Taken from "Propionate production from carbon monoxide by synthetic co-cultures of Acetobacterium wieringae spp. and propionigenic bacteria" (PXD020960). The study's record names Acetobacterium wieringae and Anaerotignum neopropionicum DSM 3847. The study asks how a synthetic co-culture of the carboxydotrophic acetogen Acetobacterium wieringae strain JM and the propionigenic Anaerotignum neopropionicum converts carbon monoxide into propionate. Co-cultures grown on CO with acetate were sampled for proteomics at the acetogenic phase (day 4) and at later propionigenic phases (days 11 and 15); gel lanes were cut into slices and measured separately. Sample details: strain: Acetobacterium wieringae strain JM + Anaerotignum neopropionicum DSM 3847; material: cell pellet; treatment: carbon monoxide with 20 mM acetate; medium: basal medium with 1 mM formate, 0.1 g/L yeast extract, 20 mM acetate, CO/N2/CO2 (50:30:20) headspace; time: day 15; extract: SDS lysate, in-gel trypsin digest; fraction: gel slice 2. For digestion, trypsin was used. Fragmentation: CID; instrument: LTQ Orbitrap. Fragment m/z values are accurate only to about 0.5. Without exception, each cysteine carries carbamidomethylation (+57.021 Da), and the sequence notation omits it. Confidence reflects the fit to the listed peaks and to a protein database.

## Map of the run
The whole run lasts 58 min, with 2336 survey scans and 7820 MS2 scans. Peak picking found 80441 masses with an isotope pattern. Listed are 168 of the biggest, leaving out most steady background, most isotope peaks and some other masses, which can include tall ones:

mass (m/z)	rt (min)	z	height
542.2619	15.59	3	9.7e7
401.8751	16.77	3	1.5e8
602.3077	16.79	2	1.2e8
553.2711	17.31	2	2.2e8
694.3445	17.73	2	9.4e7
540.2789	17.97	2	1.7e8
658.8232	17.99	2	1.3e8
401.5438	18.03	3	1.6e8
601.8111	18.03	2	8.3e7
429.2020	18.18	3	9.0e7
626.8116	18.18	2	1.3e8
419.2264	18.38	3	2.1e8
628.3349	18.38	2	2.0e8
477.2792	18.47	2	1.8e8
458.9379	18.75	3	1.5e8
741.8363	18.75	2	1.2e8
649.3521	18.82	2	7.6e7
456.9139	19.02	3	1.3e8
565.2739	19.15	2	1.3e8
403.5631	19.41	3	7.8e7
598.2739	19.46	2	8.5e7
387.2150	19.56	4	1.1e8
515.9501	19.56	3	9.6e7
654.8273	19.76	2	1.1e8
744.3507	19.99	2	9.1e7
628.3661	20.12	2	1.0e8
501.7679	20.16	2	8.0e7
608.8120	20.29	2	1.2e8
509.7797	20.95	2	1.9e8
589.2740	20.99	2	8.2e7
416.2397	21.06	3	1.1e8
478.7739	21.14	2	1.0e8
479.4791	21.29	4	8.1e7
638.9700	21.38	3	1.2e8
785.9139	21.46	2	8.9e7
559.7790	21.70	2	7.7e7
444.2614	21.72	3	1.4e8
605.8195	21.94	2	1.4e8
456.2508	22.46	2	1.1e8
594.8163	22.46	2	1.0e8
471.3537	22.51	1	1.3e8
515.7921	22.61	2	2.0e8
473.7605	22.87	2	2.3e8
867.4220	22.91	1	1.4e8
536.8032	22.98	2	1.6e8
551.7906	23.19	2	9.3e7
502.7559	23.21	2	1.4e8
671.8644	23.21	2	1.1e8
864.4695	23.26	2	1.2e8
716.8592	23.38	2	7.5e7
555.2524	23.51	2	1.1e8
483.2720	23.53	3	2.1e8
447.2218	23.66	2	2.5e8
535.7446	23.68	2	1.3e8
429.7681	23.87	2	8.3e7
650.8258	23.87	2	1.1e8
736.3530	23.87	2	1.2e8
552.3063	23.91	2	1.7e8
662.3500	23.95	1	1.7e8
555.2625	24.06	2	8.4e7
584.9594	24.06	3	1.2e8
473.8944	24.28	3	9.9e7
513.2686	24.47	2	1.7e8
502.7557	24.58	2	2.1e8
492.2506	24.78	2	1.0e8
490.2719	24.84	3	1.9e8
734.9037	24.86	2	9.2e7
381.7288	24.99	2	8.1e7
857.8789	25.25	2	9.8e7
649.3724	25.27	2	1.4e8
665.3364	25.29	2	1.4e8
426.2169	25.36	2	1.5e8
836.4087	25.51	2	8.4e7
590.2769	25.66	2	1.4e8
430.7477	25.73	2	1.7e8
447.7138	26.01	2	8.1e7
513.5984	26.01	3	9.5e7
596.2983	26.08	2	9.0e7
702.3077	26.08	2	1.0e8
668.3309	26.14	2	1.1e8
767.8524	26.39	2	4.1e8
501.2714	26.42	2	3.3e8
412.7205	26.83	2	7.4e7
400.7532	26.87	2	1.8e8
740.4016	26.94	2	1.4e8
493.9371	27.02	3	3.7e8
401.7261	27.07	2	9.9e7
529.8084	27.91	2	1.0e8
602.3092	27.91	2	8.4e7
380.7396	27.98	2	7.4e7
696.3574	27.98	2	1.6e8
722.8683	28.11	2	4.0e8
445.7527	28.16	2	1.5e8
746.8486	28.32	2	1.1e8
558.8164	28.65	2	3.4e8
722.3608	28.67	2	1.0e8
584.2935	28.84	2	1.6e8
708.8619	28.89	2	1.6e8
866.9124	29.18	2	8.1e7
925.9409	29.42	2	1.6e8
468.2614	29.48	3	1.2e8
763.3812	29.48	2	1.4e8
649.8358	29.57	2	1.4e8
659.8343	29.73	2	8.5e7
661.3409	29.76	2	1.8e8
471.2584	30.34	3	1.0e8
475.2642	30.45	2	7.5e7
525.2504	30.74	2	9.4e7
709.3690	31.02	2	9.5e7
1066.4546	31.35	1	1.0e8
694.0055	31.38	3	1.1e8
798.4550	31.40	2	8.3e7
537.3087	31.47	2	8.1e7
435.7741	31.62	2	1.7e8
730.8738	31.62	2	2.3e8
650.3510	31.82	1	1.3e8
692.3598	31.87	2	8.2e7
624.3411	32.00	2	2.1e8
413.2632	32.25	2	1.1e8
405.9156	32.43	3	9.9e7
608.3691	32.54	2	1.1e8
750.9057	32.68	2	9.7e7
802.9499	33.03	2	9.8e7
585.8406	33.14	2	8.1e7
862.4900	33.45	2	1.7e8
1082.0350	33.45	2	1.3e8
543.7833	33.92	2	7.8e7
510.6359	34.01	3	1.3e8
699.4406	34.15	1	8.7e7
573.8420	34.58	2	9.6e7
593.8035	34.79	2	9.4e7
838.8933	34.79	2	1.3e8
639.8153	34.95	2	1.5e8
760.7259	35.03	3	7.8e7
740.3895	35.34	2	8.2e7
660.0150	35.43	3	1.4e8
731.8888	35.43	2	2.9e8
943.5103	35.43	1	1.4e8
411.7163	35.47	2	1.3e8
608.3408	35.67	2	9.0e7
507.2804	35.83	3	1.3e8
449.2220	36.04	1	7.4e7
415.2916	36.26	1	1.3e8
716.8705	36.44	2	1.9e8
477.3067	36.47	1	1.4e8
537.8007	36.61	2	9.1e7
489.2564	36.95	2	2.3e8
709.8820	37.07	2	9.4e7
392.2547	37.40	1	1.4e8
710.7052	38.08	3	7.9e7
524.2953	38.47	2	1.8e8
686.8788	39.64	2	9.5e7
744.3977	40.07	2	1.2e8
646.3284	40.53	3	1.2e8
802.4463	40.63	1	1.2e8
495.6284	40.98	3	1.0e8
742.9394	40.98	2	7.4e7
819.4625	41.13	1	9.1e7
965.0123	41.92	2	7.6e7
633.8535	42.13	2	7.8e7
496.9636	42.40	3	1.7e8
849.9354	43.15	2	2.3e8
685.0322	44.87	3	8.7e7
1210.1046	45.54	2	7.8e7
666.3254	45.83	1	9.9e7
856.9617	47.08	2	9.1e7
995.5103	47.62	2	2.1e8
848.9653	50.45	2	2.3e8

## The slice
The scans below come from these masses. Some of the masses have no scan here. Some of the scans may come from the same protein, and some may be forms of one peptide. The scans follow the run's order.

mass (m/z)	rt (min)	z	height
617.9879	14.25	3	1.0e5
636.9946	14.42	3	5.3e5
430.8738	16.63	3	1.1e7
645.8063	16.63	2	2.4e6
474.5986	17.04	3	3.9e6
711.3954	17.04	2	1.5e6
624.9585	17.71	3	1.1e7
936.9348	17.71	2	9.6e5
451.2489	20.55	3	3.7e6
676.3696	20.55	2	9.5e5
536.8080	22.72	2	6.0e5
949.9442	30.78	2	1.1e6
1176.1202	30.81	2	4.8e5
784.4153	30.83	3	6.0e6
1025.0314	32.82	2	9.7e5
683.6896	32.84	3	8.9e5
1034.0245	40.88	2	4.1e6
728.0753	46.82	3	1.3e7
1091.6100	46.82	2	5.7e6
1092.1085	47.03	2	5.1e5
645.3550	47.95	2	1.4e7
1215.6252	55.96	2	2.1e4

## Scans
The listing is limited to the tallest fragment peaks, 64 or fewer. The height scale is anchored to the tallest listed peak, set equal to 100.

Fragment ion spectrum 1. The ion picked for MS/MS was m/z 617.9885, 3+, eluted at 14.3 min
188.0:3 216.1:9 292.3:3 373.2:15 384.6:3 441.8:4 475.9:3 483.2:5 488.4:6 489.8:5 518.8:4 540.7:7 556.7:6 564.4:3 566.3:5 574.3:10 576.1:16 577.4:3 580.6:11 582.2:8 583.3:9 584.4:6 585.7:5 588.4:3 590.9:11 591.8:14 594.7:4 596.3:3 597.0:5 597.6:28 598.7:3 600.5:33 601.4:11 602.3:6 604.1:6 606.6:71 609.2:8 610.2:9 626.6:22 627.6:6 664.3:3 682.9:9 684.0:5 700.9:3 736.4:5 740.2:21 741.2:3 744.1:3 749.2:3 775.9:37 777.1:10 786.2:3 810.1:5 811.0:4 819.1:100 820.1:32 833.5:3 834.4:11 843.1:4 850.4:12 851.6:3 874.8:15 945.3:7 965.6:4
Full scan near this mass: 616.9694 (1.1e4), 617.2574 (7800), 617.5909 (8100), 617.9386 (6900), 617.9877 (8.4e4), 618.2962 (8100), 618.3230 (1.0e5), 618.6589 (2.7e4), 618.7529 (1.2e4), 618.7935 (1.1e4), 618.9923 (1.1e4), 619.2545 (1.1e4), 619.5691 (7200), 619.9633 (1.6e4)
Annotation:
606.6  y6
850.4  y8
489.8  y9^2
576.1  y11^2
626.6  y12^2
682.9  y13^2
740.2  y14^2
819.1  y16^2
216.1  b2
588.4  y6-H2O
583.3  b6-H2O
851.6  y8 iso1
Potential peptides:
* NTSANITATKPM(+15.99)TASTVK	99%

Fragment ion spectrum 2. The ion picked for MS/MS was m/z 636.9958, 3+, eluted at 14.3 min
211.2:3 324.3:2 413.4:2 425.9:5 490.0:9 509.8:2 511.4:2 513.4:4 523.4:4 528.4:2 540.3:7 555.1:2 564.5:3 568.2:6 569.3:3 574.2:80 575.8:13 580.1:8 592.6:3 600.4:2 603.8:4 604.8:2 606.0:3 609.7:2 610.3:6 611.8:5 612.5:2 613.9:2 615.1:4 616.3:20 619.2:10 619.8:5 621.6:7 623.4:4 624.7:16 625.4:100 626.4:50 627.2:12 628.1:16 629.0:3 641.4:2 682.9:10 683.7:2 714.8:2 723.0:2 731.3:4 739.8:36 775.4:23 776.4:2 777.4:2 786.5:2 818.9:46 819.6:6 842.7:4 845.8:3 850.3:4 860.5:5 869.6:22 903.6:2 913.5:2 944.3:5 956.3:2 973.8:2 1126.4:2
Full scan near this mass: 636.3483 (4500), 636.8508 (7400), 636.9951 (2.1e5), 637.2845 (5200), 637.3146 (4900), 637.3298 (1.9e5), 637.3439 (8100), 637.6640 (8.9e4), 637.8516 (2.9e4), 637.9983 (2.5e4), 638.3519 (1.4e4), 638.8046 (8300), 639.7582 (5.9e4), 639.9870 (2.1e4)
Against scan 1, the neutral mass is about 57.02 Da heavier. Recurring here: scan 1's y8, y9^2, y11^2, y13^2, y14^2 and y16^2.
Annotation:
850.3  y8
490.0  y9^2
575.8  y11^2
682.9  y13^2
739.8  y14^2
775.4  y15^2
818.9  y16^2
869.6  y17^2
574.2  y17-H2O^3
Potential peptides:
* GNTSANITATKPM(+15.99)TASTVK	99%

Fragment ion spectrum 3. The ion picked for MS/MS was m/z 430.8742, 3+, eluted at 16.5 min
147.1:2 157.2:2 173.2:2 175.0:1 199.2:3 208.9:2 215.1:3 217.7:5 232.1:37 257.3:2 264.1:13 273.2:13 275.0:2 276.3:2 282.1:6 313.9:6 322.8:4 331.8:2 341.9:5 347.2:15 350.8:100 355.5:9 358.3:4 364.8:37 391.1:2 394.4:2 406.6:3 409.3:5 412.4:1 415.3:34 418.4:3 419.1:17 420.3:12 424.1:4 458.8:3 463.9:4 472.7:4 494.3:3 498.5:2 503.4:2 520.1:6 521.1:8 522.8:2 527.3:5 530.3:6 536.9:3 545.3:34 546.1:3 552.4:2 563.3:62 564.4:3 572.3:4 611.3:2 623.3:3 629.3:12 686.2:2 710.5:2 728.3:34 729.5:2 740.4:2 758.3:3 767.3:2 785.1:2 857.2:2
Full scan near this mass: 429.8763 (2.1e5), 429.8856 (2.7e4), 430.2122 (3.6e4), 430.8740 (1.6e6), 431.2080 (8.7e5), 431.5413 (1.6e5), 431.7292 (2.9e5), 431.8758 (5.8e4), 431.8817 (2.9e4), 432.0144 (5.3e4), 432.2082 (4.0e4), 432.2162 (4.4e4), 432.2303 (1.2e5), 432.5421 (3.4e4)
Annotation:
232.1  y2
347.2  y3
217.7  y4^2
563.3  y5
282.1  y5^2
409.3  b4
572.3  b5
629.3  b6
728.3  b7
364.8  b7^2
472.7  b9^2
530.3  b10^2
215.1  y2-NH3
273.2  y5-H2O^2
355.5  b7-H2O^2
564.4  y5 iso1
Potential peptides:
* SIHAYGVESDGR	99%

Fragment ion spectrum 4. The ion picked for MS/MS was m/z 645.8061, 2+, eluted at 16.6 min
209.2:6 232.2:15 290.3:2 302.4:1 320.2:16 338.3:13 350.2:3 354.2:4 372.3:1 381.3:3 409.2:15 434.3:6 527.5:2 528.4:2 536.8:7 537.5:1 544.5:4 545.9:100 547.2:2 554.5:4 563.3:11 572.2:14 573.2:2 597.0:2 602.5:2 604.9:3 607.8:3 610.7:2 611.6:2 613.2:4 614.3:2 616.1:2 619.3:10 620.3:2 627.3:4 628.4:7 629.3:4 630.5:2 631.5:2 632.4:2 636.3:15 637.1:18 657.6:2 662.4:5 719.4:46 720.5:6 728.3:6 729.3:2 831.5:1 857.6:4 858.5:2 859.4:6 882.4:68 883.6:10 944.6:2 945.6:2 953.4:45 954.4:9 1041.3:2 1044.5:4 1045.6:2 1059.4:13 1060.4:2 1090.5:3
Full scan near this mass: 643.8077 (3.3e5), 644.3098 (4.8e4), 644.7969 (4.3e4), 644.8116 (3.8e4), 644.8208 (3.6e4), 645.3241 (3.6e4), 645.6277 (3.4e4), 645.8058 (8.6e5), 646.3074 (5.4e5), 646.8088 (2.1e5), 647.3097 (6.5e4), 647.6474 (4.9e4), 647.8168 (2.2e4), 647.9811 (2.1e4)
The same neutral mass as scan 3, in a different charge state and at about the same time. Recurring here: scan 3's b4, b5, b7, y2 and y5.
Annotation:
232.2  y2
434.3  y4
563.3  y5
662.4  y6
719.4  y7
882.4  y8
953.4  y9
1090.5  y10
545.9  y10^2
338.3  b3
409.2  b4
572.2  b5
728.3  b7
857.6  b8
1059.4  b10
320.2  b3-H2O
554.5  b5-H2O
381.3  a4
637.1  p-H2O^2
573.2  b5 iso1
720.5  y7 iso1
729.3  b7 iso1
858.5  b8 iso1
883.6  y8 iso1
954.4  y9 iso1
1060.4  b10 iso1
Potential peptides:
* SIHAYGVESDGR	99%

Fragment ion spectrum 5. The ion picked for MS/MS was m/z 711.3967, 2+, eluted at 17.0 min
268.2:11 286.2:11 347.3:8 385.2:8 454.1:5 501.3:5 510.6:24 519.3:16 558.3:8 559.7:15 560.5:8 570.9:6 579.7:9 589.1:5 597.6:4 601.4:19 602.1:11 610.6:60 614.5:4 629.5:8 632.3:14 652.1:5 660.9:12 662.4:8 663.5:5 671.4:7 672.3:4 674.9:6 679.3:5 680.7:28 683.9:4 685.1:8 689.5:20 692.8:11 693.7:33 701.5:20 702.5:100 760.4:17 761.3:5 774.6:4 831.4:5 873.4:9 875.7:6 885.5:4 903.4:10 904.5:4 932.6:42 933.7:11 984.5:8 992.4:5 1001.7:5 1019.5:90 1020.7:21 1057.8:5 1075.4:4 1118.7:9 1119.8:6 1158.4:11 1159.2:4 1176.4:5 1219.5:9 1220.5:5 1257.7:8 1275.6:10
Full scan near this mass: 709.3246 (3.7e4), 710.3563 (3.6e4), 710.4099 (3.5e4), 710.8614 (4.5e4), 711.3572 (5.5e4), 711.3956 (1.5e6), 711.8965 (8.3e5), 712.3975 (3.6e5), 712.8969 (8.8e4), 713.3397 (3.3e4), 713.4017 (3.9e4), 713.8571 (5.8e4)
Annotation:
347.3  y3
519.3  y5
632.3  y6
760.4  y7
932.6  y9
1019.5  y10
1118.7  y11
559.7  y11^2
1219.5  y12
610.6  y12^2
660.9  y13^2
662.4  b7
903.4  b9
1075.4  b11
1176.4  b12
1275.6  b13
601.4  y12-H2O^2
286.2  b3-H2O
385.2  b4-H2O
885.5  b9-H2O
1257.7  b13-H2O
702.5  p-H2O^2
663.5  b7 iso1
761.3  y7 iso1
904.5  b9 iso1
933.7  y9 iso1
1020.7  y10 iso1
1119.8  y11 iso1
1220.5  y12 iso1
Potential peptides:
* TTTVSGDKITATVK	99%

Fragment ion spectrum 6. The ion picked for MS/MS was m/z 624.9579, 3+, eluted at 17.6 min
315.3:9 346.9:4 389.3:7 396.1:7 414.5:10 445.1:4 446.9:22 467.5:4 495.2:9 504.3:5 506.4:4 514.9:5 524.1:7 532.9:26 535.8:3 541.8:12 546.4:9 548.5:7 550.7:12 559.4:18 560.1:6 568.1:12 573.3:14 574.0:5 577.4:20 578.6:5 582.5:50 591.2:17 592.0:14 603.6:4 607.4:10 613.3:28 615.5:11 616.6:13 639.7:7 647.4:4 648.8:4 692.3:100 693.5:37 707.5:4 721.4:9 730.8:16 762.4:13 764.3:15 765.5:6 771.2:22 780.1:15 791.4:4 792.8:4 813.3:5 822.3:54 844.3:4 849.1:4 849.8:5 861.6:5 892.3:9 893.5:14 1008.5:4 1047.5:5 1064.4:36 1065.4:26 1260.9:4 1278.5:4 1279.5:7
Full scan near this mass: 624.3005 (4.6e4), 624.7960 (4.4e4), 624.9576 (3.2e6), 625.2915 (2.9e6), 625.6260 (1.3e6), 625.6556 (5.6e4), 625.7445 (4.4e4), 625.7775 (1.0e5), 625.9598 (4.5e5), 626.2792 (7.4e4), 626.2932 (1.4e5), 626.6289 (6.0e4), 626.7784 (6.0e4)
Annotation:
315.3  y3
414.5  y4
577.4  y5
692.3  y6
791.4  y7
546.4  y10^2
822.3  y15^2
541.8  b10^2
591.2  b11^2
648.8  b12^2
730.8  b13^2
780.1  b14^2
559.4  y5-H2O
892.3  b8-H2O
446.9  b8-H2O^2
504.3  b9-H2O^2
1064.4  b10-H2O
532.9  b10-H2O^2
1278.5  b12-H2O
1279.5  b12-NH3
764.3  b7-H2O or y14-H2O^2
578.6  y5 iso1
693.5  y6 iso1
1065.4  b10-H2O iso1
Potential peptides:
* ETPSHTEQDGVDYVPAK	90%

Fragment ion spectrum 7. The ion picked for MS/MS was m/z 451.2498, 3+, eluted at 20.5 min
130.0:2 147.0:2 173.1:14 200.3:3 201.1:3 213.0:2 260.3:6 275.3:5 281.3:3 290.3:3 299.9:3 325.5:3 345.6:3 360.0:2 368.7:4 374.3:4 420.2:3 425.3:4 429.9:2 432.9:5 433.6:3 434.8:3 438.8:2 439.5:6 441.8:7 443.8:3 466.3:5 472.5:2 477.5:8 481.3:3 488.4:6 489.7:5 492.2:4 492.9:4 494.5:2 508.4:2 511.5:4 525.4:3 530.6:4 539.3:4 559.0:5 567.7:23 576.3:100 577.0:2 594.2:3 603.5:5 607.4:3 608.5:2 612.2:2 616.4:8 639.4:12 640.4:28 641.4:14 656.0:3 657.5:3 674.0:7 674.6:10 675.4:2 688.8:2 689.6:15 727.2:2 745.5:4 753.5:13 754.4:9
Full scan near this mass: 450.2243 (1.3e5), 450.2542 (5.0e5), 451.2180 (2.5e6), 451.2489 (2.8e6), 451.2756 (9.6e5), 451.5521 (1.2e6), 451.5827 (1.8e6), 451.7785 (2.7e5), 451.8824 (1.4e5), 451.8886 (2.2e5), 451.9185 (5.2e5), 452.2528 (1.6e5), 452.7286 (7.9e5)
Annotation:
275.3  y3
374.3  y4
488.4  y5
616.4  y6
745.5  y7
576.3  y11^2
494.5  b5
607.4  b6
173.1  a2
567.7  b11^2 or y11-H2O^2
Potential peptides:
* SIGHVIEQNVGAK	99%

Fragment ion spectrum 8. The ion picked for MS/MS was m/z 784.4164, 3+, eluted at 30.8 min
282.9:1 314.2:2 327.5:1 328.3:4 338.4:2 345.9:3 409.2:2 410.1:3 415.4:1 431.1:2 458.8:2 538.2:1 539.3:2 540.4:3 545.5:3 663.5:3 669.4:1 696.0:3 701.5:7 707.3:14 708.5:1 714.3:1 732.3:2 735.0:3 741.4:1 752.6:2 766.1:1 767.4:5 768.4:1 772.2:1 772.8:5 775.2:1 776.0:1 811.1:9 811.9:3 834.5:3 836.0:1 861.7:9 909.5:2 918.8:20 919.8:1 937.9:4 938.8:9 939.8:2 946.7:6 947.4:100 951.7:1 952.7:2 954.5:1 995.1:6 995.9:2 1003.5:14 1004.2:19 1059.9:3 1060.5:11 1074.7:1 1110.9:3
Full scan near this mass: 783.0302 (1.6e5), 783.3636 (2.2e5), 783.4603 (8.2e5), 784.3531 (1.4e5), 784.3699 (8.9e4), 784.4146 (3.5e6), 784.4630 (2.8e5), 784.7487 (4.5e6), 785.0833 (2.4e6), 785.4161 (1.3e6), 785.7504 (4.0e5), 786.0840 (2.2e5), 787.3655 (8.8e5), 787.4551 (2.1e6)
Annotation:
834.5  y8
767.4  y15^2
811.1  y16^2
861.7  y17^2
918.8  y18^2
947.4  y19^2
1060.5  y21^2
707.3  y21^3
1110.9  y22^2
938.8  y19-NH3^2
328.3  b3-H2O
1003.5  b10 or y20^2
Potential peptides:
* MTLLGNTSANITATKPMTASTVK	99%

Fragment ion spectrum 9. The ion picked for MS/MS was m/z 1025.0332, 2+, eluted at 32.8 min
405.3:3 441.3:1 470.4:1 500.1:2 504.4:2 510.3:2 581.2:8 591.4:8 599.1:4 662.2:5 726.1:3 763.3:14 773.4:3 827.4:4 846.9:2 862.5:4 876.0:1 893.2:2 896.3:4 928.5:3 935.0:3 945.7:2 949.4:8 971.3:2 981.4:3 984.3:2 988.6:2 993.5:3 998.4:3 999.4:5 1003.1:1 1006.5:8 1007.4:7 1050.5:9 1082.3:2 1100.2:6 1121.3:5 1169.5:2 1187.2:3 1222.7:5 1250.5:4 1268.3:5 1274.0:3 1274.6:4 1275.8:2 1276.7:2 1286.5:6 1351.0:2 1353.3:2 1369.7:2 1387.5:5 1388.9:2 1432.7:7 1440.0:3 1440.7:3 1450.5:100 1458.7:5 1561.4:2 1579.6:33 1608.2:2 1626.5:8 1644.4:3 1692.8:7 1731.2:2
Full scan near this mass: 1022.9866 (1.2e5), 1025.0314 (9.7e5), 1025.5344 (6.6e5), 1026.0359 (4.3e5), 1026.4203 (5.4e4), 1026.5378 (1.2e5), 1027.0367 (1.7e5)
Annotation:
405.3  y4
662.2  y7
763.3  y8
862.5  y9
949.4  y10
1050.5  y11
1121.3  y12
1450.5  y15
1579.6  y16
1692.8  y17
896.3  y18^2
599.1  b6
827.4  b8
928.5  b9
999.4  b10
1286.5  b13
1387.5  b14
1458.7  b15
1432.7  y15-H2O
581.2  b6-H2O
981.4  b10-H2O
1082.3  b11-H2O
1169.5  b12-H2O
1369.7  b14-H2O
1440.7  b15-H2O
Potential peptides:
* ASVVIEPMTATSVTASVSGNK	99%

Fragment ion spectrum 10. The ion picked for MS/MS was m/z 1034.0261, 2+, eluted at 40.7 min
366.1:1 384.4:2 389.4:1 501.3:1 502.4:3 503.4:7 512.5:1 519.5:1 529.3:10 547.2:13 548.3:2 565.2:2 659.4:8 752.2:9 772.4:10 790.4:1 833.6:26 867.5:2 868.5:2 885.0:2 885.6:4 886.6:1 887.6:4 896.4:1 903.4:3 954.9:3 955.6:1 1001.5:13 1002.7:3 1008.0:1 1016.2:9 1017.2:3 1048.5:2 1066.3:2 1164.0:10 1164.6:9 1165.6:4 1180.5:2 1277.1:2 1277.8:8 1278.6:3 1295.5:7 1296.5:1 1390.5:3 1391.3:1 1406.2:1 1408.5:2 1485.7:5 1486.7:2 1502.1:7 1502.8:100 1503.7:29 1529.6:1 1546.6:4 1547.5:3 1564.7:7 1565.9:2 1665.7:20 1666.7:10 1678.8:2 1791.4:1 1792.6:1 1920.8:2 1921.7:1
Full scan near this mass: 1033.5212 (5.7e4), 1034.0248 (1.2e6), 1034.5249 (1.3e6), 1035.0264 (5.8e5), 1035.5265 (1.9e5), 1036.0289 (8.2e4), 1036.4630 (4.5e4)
Annotation:
503.4  y4
659.4  y6
887.6  y8
1001.5  y9
1164.6  y10
1277.8  y11
1502.8  y13
752.2  y13^2
1665.7  y14
833.6  y14^2
954.9  y17^2
565.2  b6
903.4  b9
1295.5  b12
1408.5  b13
1564.7  b15
1678.8  b16
1920.8  b18
1485.7  y13-NH3
384.4  b5-H2O
547.2  b6-H2O
885.6  b9-H2O
1048.5  b10-H2O
1546.6  b15-H2O
772.4  y7 or b8-H2O
548.3  b6-H2O iso1
1002.7  y9 iso1
1165.6  y10 iso1
1296.5  b12 iso1
1486.7  y13-NH3 iso1
1503.7  y13 iso1
1547.5  b15-H2O iso1
1666.7  y14 iso1
1921.7  b18 iso1
Potential peptides:
* GTGSVYPQLYNDLGVNLEK	99%

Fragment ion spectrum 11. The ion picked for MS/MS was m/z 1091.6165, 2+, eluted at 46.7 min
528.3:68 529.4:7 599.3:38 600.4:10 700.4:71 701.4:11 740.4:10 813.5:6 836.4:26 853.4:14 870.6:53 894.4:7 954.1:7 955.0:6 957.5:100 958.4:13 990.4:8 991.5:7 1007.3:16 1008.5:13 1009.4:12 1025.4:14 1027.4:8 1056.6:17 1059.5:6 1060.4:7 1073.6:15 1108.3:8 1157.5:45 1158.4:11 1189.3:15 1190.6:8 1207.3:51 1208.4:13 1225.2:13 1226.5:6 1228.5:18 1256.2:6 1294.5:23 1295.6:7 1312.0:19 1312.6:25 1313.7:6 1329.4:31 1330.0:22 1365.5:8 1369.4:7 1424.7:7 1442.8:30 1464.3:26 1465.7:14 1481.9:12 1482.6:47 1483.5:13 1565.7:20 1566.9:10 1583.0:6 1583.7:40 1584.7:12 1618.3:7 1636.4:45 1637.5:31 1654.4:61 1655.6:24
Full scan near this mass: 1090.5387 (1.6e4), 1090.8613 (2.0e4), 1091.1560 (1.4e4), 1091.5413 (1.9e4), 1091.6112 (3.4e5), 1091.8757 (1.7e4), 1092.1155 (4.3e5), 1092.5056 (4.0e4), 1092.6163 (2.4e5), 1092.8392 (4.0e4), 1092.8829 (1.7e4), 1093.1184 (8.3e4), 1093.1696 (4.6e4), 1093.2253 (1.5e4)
Annotation:
528.3  y5
599.3  y6
700.4  y7
813.5  y8
870.6  y9
957.5  y10
1056.6  y11
1157.5  y12
1228.5  y13
1329.4  y14
1442.8  y15
740.4  b7
853.4  b8
1025.4  b10
1312.6  b13
1482.6  b15
1583.7  b16
1424.7  y15-H2O
836.4  b8-NH3
1007.3  b10-H2O
1465.7  b15-NH3
1565.7  b16-H2O
529.4  y5 iso1
600.4  y6 iso1
701.4  y7 iso1
958.4  y10 iso1
1158.4  y12 iso1
1313.7  b13 iso1
1483.5  b15 iso1
1584.7  b16 iso1
Potential peptides:
* AVVNENIITATVSGITAPNGIK	99%

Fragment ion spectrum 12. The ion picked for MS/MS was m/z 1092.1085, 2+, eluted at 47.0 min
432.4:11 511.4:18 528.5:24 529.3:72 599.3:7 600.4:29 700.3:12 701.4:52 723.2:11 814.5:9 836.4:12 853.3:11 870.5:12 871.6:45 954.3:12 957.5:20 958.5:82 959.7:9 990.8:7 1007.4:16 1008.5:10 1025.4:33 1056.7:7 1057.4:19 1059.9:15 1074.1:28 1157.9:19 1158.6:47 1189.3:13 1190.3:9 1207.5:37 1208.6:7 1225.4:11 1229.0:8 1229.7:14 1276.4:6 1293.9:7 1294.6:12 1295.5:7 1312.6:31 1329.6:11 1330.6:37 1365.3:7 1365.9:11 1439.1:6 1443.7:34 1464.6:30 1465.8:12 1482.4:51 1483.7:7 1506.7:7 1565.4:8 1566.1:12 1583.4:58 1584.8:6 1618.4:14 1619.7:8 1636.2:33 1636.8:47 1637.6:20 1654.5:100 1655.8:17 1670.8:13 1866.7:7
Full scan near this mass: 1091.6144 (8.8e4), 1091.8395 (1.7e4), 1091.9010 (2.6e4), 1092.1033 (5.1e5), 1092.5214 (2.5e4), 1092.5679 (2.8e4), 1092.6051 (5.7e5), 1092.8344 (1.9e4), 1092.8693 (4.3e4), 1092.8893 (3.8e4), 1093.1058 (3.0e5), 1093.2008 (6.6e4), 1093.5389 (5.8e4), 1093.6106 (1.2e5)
Against scan 11, the neutral mass is about 0.98 Da heavier. Recurring here: scan 11's b8, b10 and b13.
Annotation:
432.4  y4
600.4  y6
701.4  y7
814.5  y8
871.6  y9
958.5  y10
1057.4  y11
1158.6  y12
1229.7  y13
1330.6  y14
1443.7  y15
1670.8  y17
957.5  y19^2
1056.7  y21^2
853.3  b8
954.3  b9
1025.4  b10
1225.4  b12
1312.6  b13
1654.5  b17
1866.7  b19
723.2  b7-NH3
1007.4  b10-H2O
1207.5  b12-H2O
1294.6  b13-H2O
1464.6  b15-H2O
1636.8  b17-H2O
599.3  a6
529.3  y5 or y11^2
836.4  b8-NH3 or y17^2
1465.8  b15-H2O iso1
1637.6  b17-H2O iso1
Potential peptides:
* AVVNENIITATVSGITAPN(+0.98)GIK	95%

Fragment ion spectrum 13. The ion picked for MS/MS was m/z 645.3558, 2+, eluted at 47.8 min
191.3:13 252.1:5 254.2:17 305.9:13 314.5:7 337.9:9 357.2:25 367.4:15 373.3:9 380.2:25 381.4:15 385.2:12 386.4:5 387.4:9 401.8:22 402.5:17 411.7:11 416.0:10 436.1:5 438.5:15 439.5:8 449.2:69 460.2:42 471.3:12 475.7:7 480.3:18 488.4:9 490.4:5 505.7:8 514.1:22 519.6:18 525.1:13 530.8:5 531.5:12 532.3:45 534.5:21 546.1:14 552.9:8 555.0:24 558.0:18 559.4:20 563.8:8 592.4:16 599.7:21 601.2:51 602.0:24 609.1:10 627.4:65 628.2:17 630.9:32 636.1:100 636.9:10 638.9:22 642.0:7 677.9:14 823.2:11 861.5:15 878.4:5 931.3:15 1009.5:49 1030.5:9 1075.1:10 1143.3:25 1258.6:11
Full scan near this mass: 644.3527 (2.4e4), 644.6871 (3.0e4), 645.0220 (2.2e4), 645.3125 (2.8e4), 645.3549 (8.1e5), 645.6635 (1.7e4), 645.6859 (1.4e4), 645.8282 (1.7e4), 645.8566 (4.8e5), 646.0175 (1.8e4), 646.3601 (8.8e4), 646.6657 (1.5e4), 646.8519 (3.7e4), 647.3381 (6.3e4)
Annotation: -
Potential peptides: unknown

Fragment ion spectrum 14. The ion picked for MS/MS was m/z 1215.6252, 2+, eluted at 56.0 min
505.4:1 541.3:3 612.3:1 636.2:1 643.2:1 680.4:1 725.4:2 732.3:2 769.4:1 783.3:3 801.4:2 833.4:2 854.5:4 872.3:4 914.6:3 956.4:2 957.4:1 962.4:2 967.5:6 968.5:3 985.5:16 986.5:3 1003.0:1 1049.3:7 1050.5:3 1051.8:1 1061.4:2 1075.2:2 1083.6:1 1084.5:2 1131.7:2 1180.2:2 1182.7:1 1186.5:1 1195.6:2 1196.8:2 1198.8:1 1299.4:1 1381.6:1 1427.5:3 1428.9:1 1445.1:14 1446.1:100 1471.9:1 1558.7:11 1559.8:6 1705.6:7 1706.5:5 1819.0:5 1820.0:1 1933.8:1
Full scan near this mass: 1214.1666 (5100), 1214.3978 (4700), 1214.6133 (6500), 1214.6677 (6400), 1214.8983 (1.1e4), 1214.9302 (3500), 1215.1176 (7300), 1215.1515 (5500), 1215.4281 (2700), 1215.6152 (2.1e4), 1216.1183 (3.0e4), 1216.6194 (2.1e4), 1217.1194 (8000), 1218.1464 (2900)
Annotation:
732.3  y7
833.4  y8
962.4  y9
1049.3  y10
1446.1  y13
1558.7  y14
1705.6  y15
1819.0  y16
1131.7  y21^2
872.3  b9
985.5  b10
1195.6  b12
1427.5  y13-H2O
854.5  b9-H2O
986.5  b10 iso1
1559.8  y14 iso1
1706.5  y15 iso1
1820.0  y16 iso1
Potential peptides:
* APGGITDLFIPIWSETGGQDDLK	90%

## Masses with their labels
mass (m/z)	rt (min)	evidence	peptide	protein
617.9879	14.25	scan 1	NTSANITATKPM(+15.99)TASTVK	MurNAc-LAA domain-containing protein (A0A5D0WT33)
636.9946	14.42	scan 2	GNTSANITATKPM(+15.99)TASTVK	MurNAc-LAA domain-containing protein (A0A5D0WT33)
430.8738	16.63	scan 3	SIHAYGVESDGR	MurNAc-LAA domain-containing protein (A0A5D0WT33)
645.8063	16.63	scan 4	SIHAYGVESDGR	MurNAc-LAA domain-containing protein (A0A5D0WT33)
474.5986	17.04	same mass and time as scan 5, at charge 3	TTTVSGDKITATVK	MurNAc-LAA domain-containing protein (A0A5D0WT33)
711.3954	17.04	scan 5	TTTVSGDKITATVK	MurNAc-LAA domain-containing protein (A0A5D0WT33)
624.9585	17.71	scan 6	ETPSHTEQDGVDYVPAK	cstA
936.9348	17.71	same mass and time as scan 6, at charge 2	ETPSHTEQDGVDYVPAK	cstA
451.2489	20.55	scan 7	SIGHVIEQNVGAK	cstA
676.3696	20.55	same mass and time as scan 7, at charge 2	SIGHVIEQNVGAK	cstA
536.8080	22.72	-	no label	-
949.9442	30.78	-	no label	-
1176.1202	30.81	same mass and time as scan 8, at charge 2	MTLLGNTSANITATKPMTASTVK	MurNAc-LAA domain-containing protein (A0A5D0WT33)
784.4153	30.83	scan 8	MTLLGNTSANITATKPMTASTVK	MurNAc-LAA domain-containing protein (A0A5D0WT33)
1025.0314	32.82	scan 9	ASVVIEPMTATSVTASVSGNK	MurNAc-LAA domain-containing protein (A0A5D0WT33)
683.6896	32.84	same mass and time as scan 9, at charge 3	ASVVIEPMTATSVTASVSGNK	MurNAc-LAA domain-containing protein (A0A5D0WT33)
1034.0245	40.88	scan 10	GTGSVYPQLYNDLGVNLEK	MurNAc-LAA domain-containing protein (A0A5D0WT33)
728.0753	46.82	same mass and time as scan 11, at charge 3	AVVNENIITATVSGITAPNGIK	MurNAc-LAA domain-containing protein (A0A5D0WT33)
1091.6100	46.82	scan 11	AVVNENIITATVSGITAPNGIK	MurNAc-LAA domain-containing protein (A0A5D0WT33)
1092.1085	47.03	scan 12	AVVNENIITATVSGITAPN(+0.98)GIK	MurNAc-LAA domain-containing protein (A0A5D0WT33)
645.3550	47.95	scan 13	no label	-
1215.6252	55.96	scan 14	APGGITDLFIPIWSETGGQDDLK	MurNAc-LAA domain-containing protein (A0A5D0WT33)

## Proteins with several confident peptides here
- Scans 1, 2, 3, 4, 5, 8, 9, 10, 11, 12 and 14: 9 peptides of MurNAc-LAA domain-containing protein (FXB42_04285, A0A5D0WT33, Acetobacterium wieringae). These scans cover residues 269-282, 390-412, 562-582, 655-699, 745-756 and 791-809 of its 941 residues.
- Scans 6 and 7: 2 peptides of Carbon starvation protein A (cstA, A0A136WE12, Anaerotignum neopropionicum). These scans cover residues 36-52 and 114-126 of its 560 residues.